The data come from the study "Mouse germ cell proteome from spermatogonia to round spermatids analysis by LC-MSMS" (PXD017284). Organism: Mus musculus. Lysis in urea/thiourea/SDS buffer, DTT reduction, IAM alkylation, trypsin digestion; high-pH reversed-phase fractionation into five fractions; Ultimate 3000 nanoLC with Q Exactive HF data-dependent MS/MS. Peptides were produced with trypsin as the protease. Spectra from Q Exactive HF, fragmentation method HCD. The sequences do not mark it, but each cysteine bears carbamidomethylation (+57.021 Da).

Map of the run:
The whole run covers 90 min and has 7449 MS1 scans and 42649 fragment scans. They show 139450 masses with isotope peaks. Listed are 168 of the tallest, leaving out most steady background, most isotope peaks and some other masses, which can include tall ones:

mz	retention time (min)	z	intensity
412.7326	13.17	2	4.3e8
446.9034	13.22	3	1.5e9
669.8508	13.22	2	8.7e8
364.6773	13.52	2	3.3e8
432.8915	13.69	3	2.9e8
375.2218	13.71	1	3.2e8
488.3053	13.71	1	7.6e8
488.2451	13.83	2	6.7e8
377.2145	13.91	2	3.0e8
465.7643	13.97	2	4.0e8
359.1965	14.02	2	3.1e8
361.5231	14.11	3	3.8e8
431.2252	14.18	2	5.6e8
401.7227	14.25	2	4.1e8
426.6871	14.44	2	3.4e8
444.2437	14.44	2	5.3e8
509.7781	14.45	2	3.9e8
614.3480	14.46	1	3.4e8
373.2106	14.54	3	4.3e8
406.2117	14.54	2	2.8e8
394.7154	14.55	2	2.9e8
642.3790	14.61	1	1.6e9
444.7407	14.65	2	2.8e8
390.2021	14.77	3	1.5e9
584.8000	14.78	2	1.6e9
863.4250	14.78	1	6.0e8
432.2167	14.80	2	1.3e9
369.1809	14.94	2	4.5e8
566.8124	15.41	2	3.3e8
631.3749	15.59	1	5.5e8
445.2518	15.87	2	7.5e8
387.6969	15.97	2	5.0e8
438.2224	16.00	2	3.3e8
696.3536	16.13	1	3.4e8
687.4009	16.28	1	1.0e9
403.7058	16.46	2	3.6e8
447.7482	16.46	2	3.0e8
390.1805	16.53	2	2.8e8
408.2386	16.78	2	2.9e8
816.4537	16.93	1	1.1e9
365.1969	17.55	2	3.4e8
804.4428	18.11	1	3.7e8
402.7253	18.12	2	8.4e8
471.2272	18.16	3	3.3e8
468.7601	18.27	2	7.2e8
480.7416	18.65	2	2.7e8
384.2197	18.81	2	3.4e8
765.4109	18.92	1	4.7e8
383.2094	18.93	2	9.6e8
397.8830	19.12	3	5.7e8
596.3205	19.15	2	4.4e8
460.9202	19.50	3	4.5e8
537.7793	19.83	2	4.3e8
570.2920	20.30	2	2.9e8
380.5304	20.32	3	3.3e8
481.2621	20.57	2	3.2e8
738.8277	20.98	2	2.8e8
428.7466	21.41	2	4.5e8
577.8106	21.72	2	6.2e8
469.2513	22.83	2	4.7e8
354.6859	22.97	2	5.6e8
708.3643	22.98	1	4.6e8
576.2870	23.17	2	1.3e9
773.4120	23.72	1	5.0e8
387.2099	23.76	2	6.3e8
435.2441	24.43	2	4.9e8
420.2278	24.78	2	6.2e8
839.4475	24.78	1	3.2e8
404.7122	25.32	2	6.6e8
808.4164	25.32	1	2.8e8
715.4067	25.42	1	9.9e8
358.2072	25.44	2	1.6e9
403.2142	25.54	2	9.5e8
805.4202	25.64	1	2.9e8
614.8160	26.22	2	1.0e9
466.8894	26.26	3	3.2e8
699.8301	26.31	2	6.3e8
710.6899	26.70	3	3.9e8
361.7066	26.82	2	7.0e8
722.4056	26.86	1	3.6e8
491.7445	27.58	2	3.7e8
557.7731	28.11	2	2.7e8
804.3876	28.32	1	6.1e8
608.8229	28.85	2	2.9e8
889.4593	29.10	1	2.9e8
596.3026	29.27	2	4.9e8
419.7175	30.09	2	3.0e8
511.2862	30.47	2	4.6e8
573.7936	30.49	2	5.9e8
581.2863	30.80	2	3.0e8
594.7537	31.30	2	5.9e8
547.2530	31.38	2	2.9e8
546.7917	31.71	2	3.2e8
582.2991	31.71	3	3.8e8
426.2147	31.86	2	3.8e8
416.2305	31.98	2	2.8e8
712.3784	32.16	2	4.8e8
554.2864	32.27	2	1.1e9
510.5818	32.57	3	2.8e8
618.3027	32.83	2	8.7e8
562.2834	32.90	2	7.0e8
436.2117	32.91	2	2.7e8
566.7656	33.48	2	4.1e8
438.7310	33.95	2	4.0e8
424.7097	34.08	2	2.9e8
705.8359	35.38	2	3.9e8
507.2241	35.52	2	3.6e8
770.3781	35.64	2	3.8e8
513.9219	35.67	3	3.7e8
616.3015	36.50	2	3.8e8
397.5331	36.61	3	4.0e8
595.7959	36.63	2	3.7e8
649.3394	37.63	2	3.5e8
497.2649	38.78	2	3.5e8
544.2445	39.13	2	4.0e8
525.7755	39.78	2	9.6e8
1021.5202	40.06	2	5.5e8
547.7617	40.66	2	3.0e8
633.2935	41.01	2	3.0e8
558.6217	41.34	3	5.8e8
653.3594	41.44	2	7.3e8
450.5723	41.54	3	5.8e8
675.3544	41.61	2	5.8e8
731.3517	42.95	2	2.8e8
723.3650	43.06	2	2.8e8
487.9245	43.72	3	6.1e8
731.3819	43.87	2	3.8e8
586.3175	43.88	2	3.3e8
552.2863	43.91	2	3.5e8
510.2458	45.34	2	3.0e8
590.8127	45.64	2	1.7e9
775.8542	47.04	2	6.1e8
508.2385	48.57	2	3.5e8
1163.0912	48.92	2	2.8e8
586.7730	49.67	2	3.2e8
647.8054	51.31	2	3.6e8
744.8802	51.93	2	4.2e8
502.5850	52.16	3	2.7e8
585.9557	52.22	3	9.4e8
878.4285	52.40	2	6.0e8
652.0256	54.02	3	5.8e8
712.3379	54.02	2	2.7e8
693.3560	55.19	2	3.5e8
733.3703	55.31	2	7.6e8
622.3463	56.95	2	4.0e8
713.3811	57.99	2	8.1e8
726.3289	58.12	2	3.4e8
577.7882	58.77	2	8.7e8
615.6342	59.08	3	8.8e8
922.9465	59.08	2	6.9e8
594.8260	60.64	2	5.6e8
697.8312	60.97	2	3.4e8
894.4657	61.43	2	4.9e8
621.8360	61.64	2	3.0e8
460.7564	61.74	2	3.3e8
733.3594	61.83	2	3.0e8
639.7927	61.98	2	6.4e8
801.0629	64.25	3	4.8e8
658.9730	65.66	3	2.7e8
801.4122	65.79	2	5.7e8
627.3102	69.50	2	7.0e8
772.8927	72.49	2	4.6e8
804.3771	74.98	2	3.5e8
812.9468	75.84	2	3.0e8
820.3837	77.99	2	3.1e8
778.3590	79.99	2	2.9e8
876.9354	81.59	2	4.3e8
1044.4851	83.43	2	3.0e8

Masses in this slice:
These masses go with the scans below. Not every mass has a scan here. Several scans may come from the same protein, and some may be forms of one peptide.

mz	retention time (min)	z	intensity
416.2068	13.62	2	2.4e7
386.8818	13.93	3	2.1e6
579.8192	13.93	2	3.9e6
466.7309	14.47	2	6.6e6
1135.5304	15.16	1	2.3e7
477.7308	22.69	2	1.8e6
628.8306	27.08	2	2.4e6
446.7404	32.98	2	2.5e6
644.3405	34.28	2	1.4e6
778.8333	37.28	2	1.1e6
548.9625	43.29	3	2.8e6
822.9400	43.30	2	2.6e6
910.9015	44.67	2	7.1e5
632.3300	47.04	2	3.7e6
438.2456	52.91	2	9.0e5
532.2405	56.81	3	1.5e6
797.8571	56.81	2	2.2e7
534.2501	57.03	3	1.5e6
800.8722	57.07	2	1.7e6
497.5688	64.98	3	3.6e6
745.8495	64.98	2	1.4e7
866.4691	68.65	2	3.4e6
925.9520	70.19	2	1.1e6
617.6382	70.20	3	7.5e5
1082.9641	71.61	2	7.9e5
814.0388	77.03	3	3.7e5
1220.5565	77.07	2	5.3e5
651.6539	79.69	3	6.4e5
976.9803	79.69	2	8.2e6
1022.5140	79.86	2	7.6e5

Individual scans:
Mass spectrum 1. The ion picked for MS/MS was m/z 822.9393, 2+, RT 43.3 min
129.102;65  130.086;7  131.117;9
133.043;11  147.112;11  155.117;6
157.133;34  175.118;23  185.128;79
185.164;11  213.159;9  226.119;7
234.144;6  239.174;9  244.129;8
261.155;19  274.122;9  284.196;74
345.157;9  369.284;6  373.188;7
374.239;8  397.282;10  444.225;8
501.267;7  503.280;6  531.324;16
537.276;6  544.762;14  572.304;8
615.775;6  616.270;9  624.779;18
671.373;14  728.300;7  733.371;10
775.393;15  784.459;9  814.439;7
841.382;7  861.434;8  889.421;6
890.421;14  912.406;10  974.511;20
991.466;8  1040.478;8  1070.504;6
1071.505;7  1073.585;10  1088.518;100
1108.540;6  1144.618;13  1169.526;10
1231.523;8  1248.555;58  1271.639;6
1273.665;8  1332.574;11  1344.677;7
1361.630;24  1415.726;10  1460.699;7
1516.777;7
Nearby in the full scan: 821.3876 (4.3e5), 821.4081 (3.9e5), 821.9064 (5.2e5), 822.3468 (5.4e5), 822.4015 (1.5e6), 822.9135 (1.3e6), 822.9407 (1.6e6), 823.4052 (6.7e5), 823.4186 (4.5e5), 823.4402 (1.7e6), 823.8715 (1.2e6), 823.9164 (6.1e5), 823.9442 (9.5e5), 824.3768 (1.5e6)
Ranking:
1. KTAAEAVLQTEELNK (high, 99%)
Protein: Androglobin (Adgb, G3UZ78)
Ions assigned: y1-H2O 129.102, y1-NH3 130.086, y1 147.112, y2-NH3 244.129, y2 261.155, internal AVL 284.196, y3 374.239, b5 501.267, y4 503.280, b6 572.304, b7 671.373, y6 733.371, b8 784.459, prec-NH3++ 814.439, y7 861.434, y8 974.511, y9 1073.585, y10 1144.618, b12 1271.639, y11 1273.665, y12 1344.677, y13 1415.726, y14 1516.777

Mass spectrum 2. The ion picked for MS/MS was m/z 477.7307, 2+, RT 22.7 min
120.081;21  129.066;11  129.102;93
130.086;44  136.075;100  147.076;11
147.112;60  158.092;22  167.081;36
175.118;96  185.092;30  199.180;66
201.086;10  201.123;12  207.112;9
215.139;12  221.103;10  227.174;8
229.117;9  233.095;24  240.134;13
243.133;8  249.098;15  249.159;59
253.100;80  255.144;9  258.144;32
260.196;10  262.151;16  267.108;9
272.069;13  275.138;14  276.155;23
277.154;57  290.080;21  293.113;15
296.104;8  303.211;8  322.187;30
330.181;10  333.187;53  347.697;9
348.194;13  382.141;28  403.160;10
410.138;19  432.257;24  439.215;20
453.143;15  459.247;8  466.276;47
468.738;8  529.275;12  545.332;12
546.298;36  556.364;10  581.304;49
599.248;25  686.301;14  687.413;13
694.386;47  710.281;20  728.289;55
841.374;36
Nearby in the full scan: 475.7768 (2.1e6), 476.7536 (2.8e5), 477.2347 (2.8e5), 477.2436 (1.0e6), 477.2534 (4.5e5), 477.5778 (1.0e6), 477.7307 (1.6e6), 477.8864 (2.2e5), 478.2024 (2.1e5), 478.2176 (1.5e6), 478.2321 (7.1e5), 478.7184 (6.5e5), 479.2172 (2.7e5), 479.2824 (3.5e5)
Ranking:
1. IIECYEK (high, 99%)
Protein: RNA-binding protein 12B-A (Rbm12b1, Q80YR9) (or a close relative)
Ions assigned: y1-H2O 129.102, y1-NH3 130.086, imm(Y) 136.075, y1 147.112, a2 199.180, b2 227.174, y2-H2O 258.144, y2 276.155, y3 439.215, internal ECY 453.143, y4 599.248, y5-H2O 710.281, y5 728.289, y6 841.374

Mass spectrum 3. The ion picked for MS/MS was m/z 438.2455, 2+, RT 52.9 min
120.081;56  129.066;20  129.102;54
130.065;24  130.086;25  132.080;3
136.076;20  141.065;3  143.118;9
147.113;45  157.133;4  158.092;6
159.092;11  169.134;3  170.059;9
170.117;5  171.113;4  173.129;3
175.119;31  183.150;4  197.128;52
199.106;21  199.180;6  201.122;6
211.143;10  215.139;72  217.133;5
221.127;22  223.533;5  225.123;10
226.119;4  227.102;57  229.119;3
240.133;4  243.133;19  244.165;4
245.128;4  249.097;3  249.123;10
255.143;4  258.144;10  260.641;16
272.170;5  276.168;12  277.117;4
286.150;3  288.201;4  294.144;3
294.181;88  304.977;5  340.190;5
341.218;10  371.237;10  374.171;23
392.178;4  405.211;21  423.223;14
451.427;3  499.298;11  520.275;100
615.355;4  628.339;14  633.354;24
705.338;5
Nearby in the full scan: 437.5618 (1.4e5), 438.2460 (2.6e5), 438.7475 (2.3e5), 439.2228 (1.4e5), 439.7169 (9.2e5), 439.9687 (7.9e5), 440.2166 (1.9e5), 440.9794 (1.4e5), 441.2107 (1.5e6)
Ranking:
1. EILPEFK (medium, 80%)
Protein: Androglobin (Adgb, G3UZ78), if the peptide is right
Ions assigned: imm(F) 120.081, y1-H2O 129.102, y1-NH3 130.086, y1 147.113, internal LP-CO 183.150, internal PE-CO 199.106, internal LP 211.143, a2 215.139, b2-H2O 225.123, internal PE 227.102, b2 243.133, internal EF-CO 249.123, y4++ 260.641, y2-H2O 276.168, internal EF 277.117, y2 294.181, internal PEF 374.171, y3-H2O 405.211, y3 423.223, y4 520.275, y5-H2O 615.355, y5 633.354

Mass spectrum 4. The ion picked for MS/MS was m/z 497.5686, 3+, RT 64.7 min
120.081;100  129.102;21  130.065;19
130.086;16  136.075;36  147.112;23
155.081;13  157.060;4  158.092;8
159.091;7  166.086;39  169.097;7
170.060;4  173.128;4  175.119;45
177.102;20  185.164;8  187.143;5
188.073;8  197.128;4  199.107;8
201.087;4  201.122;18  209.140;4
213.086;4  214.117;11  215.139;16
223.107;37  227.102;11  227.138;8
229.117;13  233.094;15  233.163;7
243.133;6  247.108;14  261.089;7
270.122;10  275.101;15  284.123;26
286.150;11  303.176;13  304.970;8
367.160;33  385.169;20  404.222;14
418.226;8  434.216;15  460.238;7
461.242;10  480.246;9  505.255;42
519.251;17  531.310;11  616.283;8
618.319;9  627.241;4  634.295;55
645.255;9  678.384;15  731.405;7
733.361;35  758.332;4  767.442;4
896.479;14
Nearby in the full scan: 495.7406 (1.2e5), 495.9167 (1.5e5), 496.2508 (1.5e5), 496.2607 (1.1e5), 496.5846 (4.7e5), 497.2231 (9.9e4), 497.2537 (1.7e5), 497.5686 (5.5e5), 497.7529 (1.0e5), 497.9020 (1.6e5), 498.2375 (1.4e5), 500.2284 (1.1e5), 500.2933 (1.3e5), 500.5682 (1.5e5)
Ranking:
1. MEPGETIVEAMQR (high, 99%)
Protein: 8-oxo-dGDP phosphatase NUDT18 (Nudt18, Q3U2V3)
Ions assigned: y1-NH3 158.092, y1 175.119, a2 233.094, b2 261.089, internal EPG 284.123, y2-NH3 286.150, y2 303.176, internal PGET 385.169, y3 434.216, y4 505.255, y5-H2O 616.283, b6-H2O 627.241, y5 634.295, b6 645.255, y6 733.361, b7 758.332

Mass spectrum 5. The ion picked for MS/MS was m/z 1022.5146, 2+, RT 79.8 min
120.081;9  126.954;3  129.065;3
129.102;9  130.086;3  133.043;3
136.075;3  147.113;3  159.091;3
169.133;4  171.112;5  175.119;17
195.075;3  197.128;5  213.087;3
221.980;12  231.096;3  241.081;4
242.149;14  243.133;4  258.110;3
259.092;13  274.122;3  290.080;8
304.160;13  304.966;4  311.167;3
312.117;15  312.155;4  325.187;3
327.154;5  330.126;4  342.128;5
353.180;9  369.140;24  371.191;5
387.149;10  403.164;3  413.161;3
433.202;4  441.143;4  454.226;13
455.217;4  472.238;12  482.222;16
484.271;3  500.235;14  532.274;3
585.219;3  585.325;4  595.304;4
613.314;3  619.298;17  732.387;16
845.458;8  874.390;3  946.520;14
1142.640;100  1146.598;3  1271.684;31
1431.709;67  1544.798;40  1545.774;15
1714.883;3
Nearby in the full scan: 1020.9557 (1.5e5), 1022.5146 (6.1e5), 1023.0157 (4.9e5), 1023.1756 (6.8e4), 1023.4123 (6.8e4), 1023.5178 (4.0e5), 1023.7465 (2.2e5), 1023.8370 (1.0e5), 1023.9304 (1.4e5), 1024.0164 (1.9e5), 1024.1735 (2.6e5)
Ranking:
1. EEAGLLCEPVTLLSVEER (high, 99%)
Protein: 8-oxo-dGDP phosphatase NUDT18 (Nudt18, Q3U2V3)
Ions assigned: internal AG 129.065, imm(C(cam)) 133.043, internal PV-CO 169.133, internal GL 171.112, y1 175.119, internal PV 197.128, a2 231.096, b2-H2O 241.081, internal AGL 242.149, internal EAG 258.110, b2 259.092, internal LC 274.122, internal CE 290.080, y2 304.160, b3-H2O 312.117, b3 330.126, b4-H2O 369.140, internal EAGL 371.191, b4 387.149, internal LCE 403.164, y3 433.202, a5 472.238, b5-H2O 482.222, b5 500.235, y4 532.274, a6 585.325, b6-H2O 595.304, b6 613.314, y5 619.298, y6 732.387, y7 845.458, y8 946.520, y10 1142.640, y11 1271.684, y12 1431.709, y13 1544.798, y15 1714.883

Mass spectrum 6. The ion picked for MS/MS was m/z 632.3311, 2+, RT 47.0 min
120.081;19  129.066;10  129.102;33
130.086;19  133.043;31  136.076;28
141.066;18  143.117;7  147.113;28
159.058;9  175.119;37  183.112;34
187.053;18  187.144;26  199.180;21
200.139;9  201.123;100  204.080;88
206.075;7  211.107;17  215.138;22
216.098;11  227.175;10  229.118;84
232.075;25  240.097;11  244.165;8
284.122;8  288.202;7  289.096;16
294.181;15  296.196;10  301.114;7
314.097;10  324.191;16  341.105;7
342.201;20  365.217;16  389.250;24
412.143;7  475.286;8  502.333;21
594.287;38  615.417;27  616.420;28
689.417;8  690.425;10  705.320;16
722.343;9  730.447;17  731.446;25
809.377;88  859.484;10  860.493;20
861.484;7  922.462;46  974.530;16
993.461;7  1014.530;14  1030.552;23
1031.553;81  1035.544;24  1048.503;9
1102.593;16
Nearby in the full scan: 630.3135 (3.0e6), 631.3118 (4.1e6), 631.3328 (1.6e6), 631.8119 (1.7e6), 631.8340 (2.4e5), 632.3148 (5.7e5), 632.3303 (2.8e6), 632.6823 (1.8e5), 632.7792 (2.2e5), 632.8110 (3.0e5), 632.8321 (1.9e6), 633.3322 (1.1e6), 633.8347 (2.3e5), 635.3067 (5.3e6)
Ranking:
1. EVILSQGGDAFK (high, 99%)
Protein: Cilia- and flagella-associated protein 74 (Cfap74, Q3UY96)
Ions assigned: imm(F) 120.081, y1-H2O 129.102, y1-NH3 130.086, y1 147.113, a2 201.123, b2-H2O 211.107, b2 229.118, y2 294.181, internal GGDA 301.114, b3-H2O 324.191, b3 342.201, y3 365.217, y6 594.287, y7-NH3 705.320, y7 722.343, y8 809.377, y9 922.462, y10 1035.544

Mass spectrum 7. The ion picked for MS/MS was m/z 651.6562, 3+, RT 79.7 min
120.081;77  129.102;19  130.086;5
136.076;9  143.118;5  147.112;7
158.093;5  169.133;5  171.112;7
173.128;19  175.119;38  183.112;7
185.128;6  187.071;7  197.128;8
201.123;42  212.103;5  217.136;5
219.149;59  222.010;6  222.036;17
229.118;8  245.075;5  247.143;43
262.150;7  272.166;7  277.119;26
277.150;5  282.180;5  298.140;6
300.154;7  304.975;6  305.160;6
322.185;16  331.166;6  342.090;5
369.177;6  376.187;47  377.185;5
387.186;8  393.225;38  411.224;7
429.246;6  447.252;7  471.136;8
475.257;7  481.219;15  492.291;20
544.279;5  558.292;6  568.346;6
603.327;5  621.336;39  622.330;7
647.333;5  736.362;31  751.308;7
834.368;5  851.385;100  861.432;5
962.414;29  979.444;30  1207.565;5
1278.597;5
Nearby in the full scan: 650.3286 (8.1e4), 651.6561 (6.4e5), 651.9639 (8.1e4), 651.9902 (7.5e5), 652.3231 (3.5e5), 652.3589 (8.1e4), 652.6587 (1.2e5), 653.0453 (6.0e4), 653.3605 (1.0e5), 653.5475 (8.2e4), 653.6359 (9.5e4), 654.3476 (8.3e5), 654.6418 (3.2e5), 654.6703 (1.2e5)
Ranking:
1. VFEVSLADLQN[+0.9840]DEVAFR (high, 99%)
Protein: Small ribosomal subunit protein eS1 (Rps3a, P97351)
Ions assigned: imm(F) 120.081, internal VA-CO 143.118, y1-NH3 158.093, internal VA 171.112, internal SL-CO 173.128, y1 175.119, internal SL-H2O 183.112, internal LA 185.128, internal AD 187.071, internal SL 201.123, a2 219.149, internal EV 229.118, internal DE 245.075, b2 247.143, internal FE 277.119, internal LAD 300.154, y2-NH3 305.160, y2 322.185, b3 376.187, internal SLAD 387.186, y3 393.225, b4 475.257, y8-H2O++ 481.219, y4 492.291, b5-H2O 544.279, y5-H2O 603.327, y5 621.336, y6 736.362, y7-NH3 834.368, y7 851.385, b8 861.432, y8-NH3 962.414, y8 979.444, y10 1207.565, y11 1278.597

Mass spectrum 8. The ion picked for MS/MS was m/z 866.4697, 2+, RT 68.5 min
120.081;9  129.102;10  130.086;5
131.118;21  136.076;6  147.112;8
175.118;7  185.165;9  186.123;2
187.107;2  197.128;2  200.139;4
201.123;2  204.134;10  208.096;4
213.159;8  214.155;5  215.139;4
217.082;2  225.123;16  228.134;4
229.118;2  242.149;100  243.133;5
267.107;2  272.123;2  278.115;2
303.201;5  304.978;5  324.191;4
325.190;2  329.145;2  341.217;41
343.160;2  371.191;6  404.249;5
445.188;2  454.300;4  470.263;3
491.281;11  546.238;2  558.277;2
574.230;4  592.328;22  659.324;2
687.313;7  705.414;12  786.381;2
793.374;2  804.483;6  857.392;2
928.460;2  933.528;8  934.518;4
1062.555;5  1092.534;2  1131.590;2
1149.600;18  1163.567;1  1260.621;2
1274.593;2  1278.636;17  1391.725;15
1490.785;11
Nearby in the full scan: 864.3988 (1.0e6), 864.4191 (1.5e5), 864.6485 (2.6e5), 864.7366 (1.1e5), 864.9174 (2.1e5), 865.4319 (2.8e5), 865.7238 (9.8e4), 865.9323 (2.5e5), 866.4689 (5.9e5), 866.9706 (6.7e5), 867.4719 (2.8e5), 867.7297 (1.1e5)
Ranking:
1. LQVLESEEVITSTVGK (high, 99%)
Protein: Androglobin (Adgb, G3UZ78)
Ions assigned: y1-H2O 129.102, y1-NH3 130.086, y1 147.112, internal VL-CO 185.165, y2-H2O 186.123, y2-NH3 187.107, internal IT-H2O 197.128, internal QV-CO 200.139, internal TV 201.123, y2 204.134, internal VL 213.159, a2 214.155, internal IT 215.139, internal ES 217.082, b2-NH3 225.123, internal QV 228.134, internal EV 229.118, b2 242.149, internal LE 243.133, y3 303.201, b3-NH3 324.191, b3 341.217, y4 404.249, internal SEEV 445.188, b4 454.300, internal QVLE 470.263, y5 491.281, y6 592.328, y7 705.414, y8 804.483, b8 928.460, y9 933.528, y10 1062.555, y11-H2O 1131.590, y11 1149.600, y12-H2O 1260.621, y12 1278.636, y13 1391.725, y14 1490.785

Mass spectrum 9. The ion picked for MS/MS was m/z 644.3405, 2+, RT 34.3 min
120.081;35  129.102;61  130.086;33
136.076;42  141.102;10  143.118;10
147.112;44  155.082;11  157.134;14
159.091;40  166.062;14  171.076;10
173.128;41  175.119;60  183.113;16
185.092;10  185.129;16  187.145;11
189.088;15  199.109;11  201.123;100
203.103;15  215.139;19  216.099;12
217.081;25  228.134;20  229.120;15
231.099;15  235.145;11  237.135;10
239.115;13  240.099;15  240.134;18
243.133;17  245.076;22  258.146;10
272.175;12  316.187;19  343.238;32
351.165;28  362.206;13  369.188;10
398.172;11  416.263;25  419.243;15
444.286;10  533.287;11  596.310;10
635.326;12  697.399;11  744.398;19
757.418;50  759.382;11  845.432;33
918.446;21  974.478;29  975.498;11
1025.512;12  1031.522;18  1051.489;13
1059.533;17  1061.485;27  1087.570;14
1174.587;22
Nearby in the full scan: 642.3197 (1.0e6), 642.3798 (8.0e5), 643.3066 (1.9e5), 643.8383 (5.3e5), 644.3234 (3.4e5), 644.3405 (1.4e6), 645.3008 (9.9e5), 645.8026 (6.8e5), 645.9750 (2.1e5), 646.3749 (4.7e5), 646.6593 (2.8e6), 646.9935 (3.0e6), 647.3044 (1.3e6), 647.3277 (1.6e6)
Ranking:
1. ISLESSQAEPVK (high, 99%)
Protein: Proliferation marker protein Ki-67 (Mki67, E9PVX6)
Ions assigned: y1-H2O 129.102, y1-NH3 130.086, y1 147.112, a2 173.128, b2-H2O 183.113, b2 201.123, y3 343.238, prec-H2O++ 635.326, y8 845.432, y9 974.478, y10 1087.570, y11 1174.587

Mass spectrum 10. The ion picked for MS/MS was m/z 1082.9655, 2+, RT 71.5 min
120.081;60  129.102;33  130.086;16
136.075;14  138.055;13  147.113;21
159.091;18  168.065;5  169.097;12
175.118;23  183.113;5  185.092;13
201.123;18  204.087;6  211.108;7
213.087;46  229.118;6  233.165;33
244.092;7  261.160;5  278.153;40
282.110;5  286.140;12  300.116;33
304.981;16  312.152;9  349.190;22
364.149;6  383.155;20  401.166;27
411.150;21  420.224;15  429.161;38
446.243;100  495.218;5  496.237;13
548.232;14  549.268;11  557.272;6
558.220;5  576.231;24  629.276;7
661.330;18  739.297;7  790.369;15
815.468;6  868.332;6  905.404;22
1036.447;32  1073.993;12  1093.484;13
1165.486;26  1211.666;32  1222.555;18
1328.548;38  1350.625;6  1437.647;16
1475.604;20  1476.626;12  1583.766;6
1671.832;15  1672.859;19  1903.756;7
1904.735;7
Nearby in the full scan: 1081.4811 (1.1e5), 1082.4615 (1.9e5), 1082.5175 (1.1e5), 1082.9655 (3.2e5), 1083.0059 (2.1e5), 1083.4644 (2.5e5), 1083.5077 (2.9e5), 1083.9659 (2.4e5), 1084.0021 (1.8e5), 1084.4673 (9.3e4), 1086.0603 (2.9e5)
Ranking:
1. FLPDSEFYEMDESQPAMK isolated at M+1 (high, 99%)
Protein: Cilia- and flagella-associated protein 74 (Cfap74, Q3UY96)
Ions assigned: imm(F) 120.081, y1-H2O 129.102, y1-NH3 130.086, imm(Y) 136.075, y1 147.113, internal PA 169.097, internal PD-CO 185.092, internal PD 213.087, a2 233.165, b2 261.160, y2 278.153, internal PDS-H2O 282.110, internal PDS 300.116, y3 349.190, internal SEF 364.149, internal PDSE 429.161, y4 446.243, y5-NH3 557.272, internal PDSEF 576.231, y6 661.330, internal PDSEFY 739.297, y7 790.369, y8 905.404, y9 1036.447, y10 1165.486, y11 1328.548, y12 1475.604, y16 1903.756

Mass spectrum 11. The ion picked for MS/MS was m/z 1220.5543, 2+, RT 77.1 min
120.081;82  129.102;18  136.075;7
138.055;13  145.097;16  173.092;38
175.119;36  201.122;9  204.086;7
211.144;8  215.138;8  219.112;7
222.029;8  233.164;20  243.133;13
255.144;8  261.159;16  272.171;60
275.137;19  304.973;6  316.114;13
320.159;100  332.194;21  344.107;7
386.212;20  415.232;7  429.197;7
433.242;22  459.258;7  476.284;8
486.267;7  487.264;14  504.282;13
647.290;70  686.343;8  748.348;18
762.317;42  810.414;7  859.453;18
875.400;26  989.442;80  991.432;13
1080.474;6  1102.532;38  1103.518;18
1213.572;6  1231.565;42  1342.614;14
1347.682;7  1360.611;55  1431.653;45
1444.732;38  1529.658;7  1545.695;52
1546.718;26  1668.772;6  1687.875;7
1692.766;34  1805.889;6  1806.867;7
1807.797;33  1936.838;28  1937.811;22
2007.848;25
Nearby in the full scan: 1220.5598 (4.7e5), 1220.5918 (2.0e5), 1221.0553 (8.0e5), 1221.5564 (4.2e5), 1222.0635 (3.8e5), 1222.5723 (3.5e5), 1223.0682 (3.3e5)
Ranking:
1. TAFLAEDFNAEEINLDCTNPR (high, 99%)
Protein: Rab-like protein 3 (Rabl3, Q9D4V7)
Ions assigned: imm(F) 120.081, a2 145.097, b2 173.092, y1 175.119, internal EI-CO 215.138, internal AF 219.112, internal FL-CO 233.164, internal EI 243.133, y2-NH3 255.144, internal FL 261.159, y2 272.171, internal AED 316.114, b3 320.159, internal AFL 332.194, y3 386.212, b4-H2O 415.232, internal LAED 429.197, b4 433.242, a5 476.284, b5-H2O 486.267, y4 487.264, b5 504.282, y5 647.290, b7 748.348, y6 762.317, y7 875.400, y8 989.442, y9 1102.532, y10-H2O 1213.572, y10 1231.565, y11-H2O 1342.614, y11 1360.611, y12 1431.653, y13 1545.695, y14 1692.766, y15 1807.797, y16 1936.838, y17 2007.848

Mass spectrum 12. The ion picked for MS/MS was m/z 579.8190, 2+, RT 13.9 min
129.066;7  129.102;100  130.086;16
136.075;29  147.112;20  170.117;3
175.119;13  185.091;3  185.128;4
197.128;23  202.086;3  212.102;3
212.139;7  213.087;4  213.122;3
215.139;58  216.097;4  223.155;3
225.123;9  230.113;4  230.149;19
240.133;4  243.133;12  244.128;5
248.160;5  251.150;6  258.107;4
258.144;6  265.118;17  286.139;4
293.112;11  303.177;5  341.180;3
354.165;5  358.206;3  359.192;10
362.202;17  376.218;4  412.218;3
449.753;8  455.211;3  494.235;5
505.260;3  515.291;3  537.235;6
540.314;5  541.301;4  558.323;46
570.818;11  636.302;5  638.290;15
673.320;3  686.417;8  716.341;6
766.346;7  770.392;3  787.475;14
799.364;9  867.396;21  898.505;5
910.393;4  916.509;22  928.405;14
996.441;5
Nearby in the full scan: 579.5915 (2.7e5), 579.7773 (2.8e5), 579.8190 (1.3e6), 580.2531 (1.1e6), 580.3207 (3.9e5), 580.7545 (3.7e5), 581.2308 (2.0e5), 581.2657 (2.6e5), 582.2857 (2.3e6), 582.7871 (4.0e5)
Ranking:
1. EIETKPVSQK (high, 99%)
Protein: Cilia- and flagella-associated protein 74 (Cfap74, Q3UY96)
Ions assigned: y1-H2O 129.102, y1-NH3 130.086, y1 147.112, a2 215.139, b2-H2O 225.123, b2 243.133, y2-NH3 258.144, b3-H2O 354.165, y3 362.202, internal PVSQ 412.218, y8-H2O++ 449.753, b4-H2O 455.211, y5-H2O 540.314, y5-NH3 541.301, y5 558.323, prec-H2O++ 570.818, y6 686.417, y8-H2O 898.505, y8 916.509
Likely co-fragmented peptide: TKEYMEQTK (2+, m/z 579.28): b2 230.149, y2 248.160, b3 359.192, y3 376.218, y4 505.260, y5 636.302, y6 799.364, b7 910.393, y7 928.405

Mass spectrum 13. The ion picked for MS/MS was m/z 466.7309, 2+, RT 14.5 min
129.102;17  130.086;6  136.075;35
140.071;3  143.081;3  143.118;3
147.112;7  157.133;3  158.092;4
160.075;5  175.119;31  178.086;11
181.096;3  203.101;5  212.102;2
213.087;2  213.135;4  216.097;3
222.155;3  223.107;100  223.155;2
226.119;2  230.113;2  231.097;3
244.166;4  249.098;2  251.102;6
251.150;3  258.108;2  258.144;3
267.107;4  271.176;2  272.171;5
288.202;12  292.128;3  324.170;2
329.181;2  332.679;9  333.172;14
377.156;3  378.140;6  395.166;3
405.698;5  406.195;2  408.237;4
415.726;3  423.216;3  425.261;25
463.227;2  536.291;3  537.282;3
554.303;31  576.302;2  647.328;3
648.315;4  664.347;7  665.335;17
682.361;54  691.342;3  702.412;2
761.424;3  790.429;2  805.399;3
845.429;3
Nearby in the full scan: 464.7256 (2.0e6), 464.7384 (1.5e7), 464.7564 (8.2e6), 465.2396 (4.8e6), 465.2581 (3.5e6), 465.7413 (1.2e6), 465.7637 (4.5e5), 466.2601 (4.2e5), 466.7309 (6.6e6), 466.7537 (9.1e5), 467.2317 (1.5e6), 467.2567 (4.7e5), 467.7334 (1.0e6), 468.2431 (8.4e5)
Ranking:
1. SYQEHIR (high, 99%)
Protein: RNA-binding protein 12B-A (Rbm12b1, Q80YR9) (or a close relative)
Ions assigned: imm(Y) 136.075, y1-NH3 158.092, y1 175.119, a2 223.107, internal HI-CO 223.155, internal QE-CO 230.113, internal EH-H2O 249.098, b2 251.102, internal HI 251.150, internal QE 258.108, internal EH 267.107, y2-NH3 271.176, y2 288.202, internal YQ 292.128, y5-H2O++ 332.679, y5-NH3++ 333.172, internal QEH-H2O 377.156, internal QEH 395.166, y3-NH3 408.237, y6++ 423.216, y3 425.261, y4-H2O 536.291, y4-NH3 537.282, y4 554.303, y5-H2O 664.347, y5-NH3 665.335, y5 682.361, y6 845.429

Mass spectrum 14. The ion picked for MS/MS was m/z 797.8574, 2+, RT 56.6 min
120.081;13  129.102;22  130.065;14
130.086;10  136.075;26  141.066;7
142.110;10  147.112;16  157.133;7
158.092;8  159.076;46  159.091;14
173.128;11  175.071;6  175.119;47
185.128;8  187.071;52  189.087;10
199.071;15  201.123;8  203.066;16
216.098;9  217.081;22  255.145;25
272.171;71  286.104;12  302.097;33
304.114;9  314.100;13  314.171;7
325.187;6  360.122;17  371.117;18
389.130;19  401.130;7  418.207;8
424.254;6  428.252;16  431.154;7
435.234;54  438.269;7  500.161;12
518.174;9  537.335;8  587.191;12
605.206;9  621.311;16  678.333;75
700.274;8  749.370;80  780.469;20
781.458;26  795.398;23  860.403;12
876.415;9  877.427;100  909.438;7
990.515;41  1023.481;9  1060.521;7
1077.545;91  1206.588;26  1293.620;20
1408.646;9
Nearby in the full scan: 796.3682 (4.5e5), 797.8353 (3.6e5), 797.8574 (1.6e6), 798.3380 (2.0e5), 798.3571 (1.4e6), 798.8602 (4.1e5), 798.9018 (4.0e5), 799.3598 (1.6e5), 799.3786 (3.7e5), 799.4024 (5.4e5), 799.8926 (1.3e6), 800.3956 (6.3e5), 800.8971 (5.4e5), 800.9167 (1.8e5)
Ranking:
1. DADSESLQAGWYPR (high, 99%)
Protein: 8-oxo-dGDP phosphatase NUDT18 (Nudt18, Q3U2V3)
Ions assigned: imm(Y) 136.075, y1-NH3 158.092, a2 159.076, imm(W) 159.091, internal SL-CO 173.128, internal DS-CO 175.071, y1 175.119, b2 187.071, internal SE-CO 189.087, internal SE-H2O 199.071, internal SL 201.123, internal DS 203.066, internal SE 217.081, y2-NH3 255.145, y2 272.171, internal SES-H2O 286.104, b3 302.097, internal SES 304.114, b4-H2O 371.117, b4 389.130, y3-NH3 418.207, y3 435.234, b5-H2O 500.161, b5 518.174, b6-H2O 587.191, b6 605.206, y4 621.311, y5 678.333, b7-H2O 700.274, y6 749.370, y7-NH3 860.403, y7 877.427, y8 990.515, y9-NH3 1060.521, y9 1077.545, y10 1206.588, y11 1293.620, y12 1408.646

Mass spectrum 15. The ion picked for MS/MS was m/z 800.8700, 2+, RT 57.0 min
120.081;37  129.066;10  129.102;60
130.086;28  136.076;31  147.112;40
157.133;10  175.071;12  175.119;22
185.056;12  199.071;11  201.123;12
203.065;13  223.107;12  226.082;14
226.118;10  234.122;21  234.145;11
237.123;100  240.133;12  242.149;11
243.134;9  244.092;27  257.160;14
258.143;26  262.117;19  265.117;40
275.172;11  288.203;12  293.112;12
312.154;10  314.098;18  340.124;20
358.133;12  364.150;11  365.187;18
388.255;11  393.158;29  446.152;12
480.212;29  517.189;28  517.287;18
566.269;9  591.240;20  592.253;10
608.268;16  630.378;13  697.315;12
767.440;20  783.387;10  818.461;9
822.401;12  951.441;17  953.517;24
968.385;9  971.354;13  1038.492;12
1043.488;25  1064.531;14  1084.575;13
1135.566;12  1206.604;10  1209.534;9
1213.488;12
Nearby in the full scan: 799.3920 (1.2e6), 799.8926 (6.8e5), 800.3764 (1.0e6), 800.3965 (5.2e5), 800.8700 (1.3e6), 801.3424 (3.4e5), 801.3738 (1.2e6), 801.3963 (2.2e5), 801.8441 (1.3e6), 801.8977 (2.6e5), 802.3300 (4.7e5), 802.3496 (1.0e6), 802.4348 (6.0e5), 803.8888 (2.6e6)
Ranking:
1. DSENAMWHIEIQK (high, 99%)
Protein: Cilia- and flagella-associated protein 74 (Cfap74, Q3UY96)
Ions assigned: y1-H2O 129.102, y1-NH3 130.086, y1 147.112, a2 175.071, b2-H2O 185.056, b2 203.065, y2-H2O 257.160, y2-NH3 258.143, y2 275.172, b3-H2O 314.098, y3 388.255, b4 446.152, b5 517.189, internal WHIE 566.269, y5 630.378, y6 767.440, y7 953.517, b8 971.354, y8 1084.575, b10 1213.488

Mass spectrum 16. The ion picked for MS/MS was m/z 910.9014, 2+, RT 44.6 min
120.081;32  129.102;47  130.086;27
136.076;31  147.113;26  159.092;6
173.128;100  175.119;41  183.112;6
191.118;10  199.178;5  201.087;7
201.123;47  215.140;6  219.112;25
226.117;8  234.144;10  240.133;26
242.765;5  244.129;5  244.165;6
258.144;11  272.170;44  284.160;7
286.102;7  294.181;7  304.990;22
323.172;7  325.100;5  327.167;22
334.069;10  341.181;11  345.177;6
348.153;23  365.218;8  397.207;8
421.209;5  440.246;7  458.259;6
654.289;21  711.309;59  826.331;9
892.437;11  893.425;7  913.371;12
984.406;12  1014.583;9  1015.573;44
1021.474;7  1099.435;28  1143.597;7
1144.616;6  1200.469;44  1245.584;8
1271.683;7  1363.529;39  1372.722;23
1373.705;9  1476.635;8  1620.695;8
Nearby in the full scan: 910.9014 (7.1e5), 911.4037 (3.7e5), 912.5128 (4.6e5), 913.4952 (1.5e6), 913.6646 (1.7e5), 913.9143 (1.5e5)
Ranking:
1. TVGSLYTDASDGPCYSK (high, 99%)
Protein: MutL homolog 3 (Mlh3, A0A1Y7VMP7)
Ions assigned: y1-H2O 129.102, y1-NH3 130.086, imm(Y) 136.076, y1 147.113, a2 173.128, b2-H2O 183.112, b2 201.123, internal VGS-H2O 226.117, y2 234.144, b3-H2O 240.133, internal VGS 244.129, b3 258.144, b4-H2O 327.167, b4 345.177, y3 397.207, internal GSLY 421.209, b5-H2O 440.246, b5 458.259, y5 654.289, y6 711.309, y7 826.331, y8 913.371, y9 984.406, y10 1099.435, y11 1200.469, y12 1363.529, y13 1476.635, y15 1620.695

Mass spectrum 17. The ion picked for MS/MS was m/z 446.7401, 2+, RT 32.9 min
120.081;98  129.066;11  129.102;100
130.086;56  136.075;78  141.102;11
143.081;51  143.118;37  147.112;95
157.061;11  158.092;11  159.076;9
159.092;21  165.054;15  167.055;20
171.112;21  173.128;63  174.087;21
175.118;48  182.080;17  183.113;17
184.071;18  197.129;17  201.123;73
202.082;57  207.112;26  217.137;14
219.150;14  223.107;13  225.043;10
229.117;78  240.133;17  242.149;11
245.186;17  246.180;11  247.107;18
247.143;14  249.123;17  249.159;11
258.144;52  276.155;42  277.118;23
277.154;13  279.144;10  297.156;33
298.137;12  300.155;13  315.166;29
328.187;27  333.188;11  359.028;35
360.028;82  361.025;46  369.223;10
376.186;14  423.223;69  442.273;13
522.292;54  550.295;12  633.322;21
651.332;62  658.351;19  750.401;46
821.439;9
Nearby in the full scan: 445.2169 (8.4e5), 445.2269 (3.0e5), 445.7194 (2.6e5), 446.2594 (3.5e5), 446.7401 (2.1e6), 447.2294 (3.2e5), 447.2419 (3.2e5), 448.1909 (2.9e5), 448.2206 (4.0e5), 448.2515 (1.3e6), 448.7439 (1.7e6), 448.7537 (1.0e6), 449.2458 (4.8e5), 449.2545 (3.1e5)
Ranking:
1. AAVEVFEK (high, 99%)
Protein: HAUS augmin-like complex subunit 7 (Haus7, Q8BKT8)
Ions assigned: imm(F) 120.081, y1-H2O 129.102, y1-NH3 130.086, b2 143.081, y1 147.112, b3 242.149, y2-H2O 258.144, y2 276.155, internal AVE 300.155, internal VEV 328.187, internal EVF 376.186, y3 423.223, y4 522.292, y5-H2O 633.322, y5 651.332, y6 750.401, y7 821.439

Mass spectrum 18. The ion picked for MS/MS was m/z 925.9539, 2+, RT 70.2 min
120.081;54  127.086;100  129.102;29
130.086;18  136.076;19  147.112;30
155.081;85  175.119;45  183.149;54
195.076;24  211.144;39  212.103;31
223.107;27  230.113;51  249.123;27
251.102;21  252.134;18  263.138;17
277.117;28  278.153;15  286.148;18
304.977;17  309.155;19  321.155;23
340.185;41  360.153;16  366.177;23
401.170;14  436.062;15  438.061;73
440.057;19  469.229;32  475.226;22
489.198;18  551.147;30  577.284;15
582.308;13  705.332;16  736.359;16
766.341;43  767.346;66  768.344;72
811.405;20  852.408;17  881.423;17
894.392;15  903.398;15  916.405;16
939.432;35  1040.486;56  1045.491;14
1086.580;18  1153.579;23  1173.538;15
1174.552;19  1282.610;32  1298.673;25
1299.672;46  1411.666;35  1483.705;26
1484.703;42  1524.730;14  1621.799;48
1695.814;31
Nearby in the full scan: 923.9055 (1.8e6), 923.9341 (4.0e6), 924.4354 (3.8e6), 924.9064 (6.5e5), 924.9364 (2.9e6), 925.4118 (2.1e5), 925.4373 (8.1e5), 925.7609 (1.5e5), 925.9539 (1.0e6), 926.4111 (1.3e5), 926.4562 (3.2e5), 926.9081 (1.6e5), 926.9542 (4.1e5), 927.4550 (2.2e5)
Ranking:
1. TQPLEELTSFQEETAK (high, 99%)
Protein: Proliferation marker protein Ki-67 (Mki67, E9PVX6)
Ions assigned: imm(F) 120.081, y1-H2O 129.102, y1-NH3 130.086, y1 147.112, b2-H2O 212.103, b2 230.113, b3-H2O 309.155, internal PLE 340.185, internal PLEE 469.229, y5 577.284, internal PLEEL 582.308, y6 705.332, b7 811.405, y7 852.408, y8 939.432, y9 1040.486, y10 1153.579, y11 1282.610, y12 1411.666, y13 1524.730, y14 1621.799

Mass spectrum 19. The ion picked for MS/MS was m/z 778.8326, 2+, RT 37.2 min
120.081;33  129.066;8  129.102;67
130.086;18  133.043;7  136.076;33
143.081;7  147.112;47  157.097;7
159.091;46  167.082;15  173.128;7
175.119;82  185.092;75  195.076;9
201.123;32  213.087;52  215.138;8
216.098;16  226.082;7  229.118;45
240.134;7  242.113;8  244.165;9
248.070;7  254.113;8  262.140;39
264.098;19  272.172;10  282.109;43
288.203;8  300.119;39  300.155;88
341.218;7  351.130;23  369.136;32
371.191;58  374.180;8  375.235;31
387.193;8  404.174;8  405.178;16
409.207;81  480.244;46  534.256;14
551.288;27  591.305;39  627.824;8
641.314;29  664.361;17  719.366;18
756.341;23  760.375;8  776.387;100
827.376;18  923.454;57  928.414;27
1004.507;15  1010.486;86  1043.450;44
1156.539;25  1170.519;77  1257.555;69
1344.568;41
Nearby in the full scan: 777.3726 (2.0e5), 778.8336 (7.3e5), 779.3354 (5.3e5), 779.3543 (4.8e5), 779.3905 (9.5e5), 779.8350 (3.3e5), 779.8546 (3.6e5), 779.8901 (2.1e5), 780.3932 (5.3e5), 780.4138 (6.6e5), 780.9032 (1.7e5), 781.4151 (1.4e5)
Ranking:
1. DPSSCSFGQSESLR (high, 99%)
Protein: RNA-binding protein 12B-A (Rbm12b1, Q80YR9) (or a close relative)
Ions assigned: imm(F) 120.081, imm(C(cam)) 133.043, internal SL-CO 173.128, y1 175.119, a2 185.092, b2-H2O 195.076, internal SL 201.123, b2 213.087, internal SC 248.070, b3-H2O 282.109, y2 288.203, b3 300.119, b4-H2O 369.136, y3 375.235, y5 591.305, y6 719.366, y7 776.387, y8 923.454, y9 1010.486, y10 1170.519, y11 1257.555
Likely co-fragmented peptide: GASWIDTADGSANHR (2+, m/z 779.35): b2 129.066, b3 216.098, y6 641.314, y7 756.341, y8 827.376, y10 1043.450, y11 1156.539

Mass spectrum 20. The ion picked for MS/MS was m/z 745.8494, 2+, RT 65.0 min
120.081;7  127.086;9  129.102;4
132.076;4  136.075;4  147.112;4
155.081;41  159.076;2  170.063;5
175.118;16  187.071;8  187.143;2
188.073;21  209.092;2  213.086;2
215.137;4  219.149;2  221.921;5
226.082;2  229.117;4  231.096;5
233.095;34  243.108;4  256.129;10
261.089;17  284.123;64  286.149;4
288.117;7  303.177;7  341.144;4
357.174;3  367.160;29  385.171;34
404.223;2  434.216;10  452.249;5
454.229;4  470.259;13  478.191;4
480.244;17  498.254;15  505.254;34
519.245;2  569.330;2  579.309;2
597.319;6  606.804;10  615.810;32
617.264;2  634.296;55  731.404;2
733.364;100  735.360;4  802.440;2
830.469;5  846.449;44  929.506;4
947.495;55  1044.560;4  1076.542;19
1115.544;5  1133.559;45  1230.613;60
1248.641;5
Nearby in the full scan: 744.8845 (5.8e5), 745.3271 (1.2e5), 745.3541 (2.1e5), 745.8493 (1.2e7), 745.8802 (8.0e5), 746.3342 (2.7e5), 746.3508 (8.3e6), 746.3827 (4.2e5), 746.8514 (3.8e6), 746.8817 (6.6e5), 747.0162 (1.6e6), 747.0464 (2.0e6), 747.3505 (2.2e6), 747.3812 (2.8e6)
The same neutral mass as scan 4, at another charge and at about the same time. Shared peaks include scan 4's b2, y1, y2, y3, y4, y5 and y6.
Ranking:
1. MEPGETIVEAMQR (high, 99%)
Protein: 8-oxo-dGDP phosphatase NUDT18 (Nudt18, Q3U2V3)
Ions assigned: internal PG-CO 127.086, internal PG 155.081, internal GE-CO 159.076, y1 175.118, internal GE 187.071, internal TI-CO 187.143, internal ET-H2O 213.086, internal TI 215.137, internal VE 229.117, internal ET 231.096, a2 233.095, b2 261.089, internal EPG 284.123, y2-NH3 286.149, internal GET 288.117, y2 303.177, internal PGET 385.171, y3 434.216, internal PGETI 498.254, y4 505.254, internal PGETIV 597.319, y11-H2O++ 606.804, y11++ 615.810, y5-NH3 617.264, y5 634.296, y6 733.364, y7 846.449, y8 947.495, y9 1076.542, y10-H2O 1115.544, y10 1133.559, y11 1230.613

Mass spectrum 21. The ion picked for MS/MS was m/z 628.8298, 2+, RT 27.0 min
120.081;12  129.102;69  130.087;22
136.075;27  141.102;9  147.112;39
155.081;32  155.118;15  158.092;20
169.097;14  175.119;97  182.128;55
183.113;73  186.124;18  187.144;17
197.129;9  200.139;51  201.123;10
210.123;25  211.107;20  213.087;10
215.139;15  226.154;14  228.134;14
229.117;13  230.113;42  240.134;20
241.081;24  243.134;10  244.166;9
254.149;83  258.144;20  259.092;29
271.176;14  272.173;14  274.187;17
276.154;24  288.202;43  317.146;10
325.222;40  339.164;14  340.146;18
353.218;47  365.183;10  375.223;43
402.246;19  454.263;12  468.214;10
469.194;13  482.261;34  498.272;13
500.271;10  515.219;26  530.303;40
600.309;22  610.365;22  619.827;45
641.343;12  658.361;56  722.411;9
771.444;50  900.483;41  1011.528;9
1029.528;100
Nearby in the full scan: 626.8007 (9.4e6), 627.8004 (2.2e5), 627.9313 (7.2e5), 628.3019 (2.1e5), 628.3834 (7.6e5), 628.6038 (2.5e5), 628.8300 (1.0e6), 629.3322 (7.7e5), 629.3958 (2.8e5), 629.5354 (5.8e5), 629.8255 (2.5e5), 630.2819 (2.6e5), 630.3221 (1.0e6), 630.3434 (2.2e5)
Ranking:
1. QVEELQQQVR (high, 99%)
Protein: Polyamine-modulated factor 1 (Pmf1, Q9CPV5)
Ions assigned: y1-NH3 158.092, y1 175.119, a2 200.139, b2-H2O 210.123, b2-NH3 211.107, b2 228.134, y2 274.187, b3-H2O 339.164, b3-NH3 340.146, y3 402.246, b4-NH3 469.194, y4 530.303, prec-H2O++ 619.827, y5 658.361, y6 771.444, y7 900.483, y8-H2O 1011.528, y8 1029.528

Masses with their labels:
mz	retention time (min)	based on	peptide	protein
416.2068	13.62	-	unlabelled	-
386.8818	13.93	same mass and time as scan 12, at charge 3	EIETKPVSQK	Cfap74
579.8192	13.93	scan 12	EIETKPVSQK	Cfap74
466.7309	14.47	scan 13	SYQEHIR	Rbm12b1 (or a close relative)
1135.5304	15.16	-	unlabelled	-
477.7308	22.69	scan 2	IIECYEK	Rbm12b1 (or a close relative)
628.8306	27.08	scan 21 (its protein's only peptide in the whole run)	QVEELQQQVR	Pmf1 (rests on one peptide)
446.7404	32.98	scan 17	AAVEVFEK	Haus7
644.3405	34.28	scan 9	ISLESSQAEPVK	Mki67
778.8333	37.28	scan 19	DPSSCSFGQSESLR	Rbm12b1 (or a close relative)
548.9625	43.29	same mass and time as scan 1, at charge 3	KTAAEAVLQTEELNK	Adgb
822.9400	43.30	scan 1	KTAAEAVLQTEELNK	Adgb
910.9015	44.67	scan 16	TVGSLYTDASDGPCYSK	Mlh3
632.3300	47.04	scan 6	EVILSQGGDAFK	Cfap74
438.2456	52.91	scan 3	EILPEFK (uncertain)	Adgb, if the peptide is right
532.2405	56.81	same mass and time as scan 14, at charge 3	DADSESLQAGWYPR	Nudt18
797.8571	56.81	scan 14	DADSESLQAGWYPR	Nudt18
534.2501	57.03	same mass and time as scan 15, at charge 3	DSENAMWHIEIQK	Cfap74
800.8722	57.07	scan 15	DSENAMWHIEIQK	Cfap74
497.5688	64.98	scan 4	MEPGETIVEAMQR	Nudt18
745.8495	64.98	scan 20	MEPGETIVEAMQR	Nudt18
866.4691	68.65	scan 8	LQVLESEEVITSTVGK	Adgb
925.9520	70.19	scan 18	TQPLEELTSFQEETAK	Mki67
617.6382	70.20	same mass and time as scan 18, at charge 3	TQPLEELTSFQEETAK	Mki67
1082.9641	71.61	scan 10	FLPDSEFYEMDESQPAMK isolated at M+1	Cfap74
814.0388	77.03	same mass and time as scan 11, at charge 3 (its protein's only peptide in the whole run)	TAFLAEDFNAEEINLDCTNPR	Rabl3 (rests on one peptide)
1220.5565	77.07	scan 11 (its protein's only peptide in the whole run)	TAFLAEDFNAEEINLDCTNPR	Rabl3 (rests on one peptide)
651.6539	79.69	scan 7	VFEVSLADLQN[+0.9840]DEVAFR	Rps3a
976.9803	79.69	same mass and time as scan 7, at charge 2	VFEVSLADLQN[+0.9840]DEVAFR	Rps3a
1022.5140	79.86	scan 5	EEAGLLCEPVTLLSVEER	Nudt18

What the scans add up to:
- Scans 1 and 8: 2 peptides of Androglobin (Adgb, G3UZ78). These scans cover residues 1147-1162 and 1535-1549 of its 1657 residues. Scan 3 may belong here too.
- Scans 2, 13 and 19: 3 peptides of RNA-binding protein 12B-A (Rbm12b1, Q80YR9). These scans cover residues 365-371, 516-529 and 627-633 of its 836 residues. Each could also come from a close relative.
- Scans 4, 5, 14 and 20: 3 peptides of 8-oxo-dGDP phosphatase NUDT18 (Nudt18, Q3U2V3). These scans cover residues 78-90, 94-111 and 134-147 of its 323 residues.
- Scans 6, 10, 12 and 15: 4 peptides of Cilia- and flagella-associated protein 74 (Cfap74, Q3UY96). These scans cover residues 162-174, 319-330, 651-668 and 1118-1127 of its 1578 residues.
- Scans 9 and 18: 2 peptides of Proliferation marker protein Ki-67 (Mki67, E9PVX6). These scans cover residues 1231-1242 and 2628-2643 of its 3177 residues.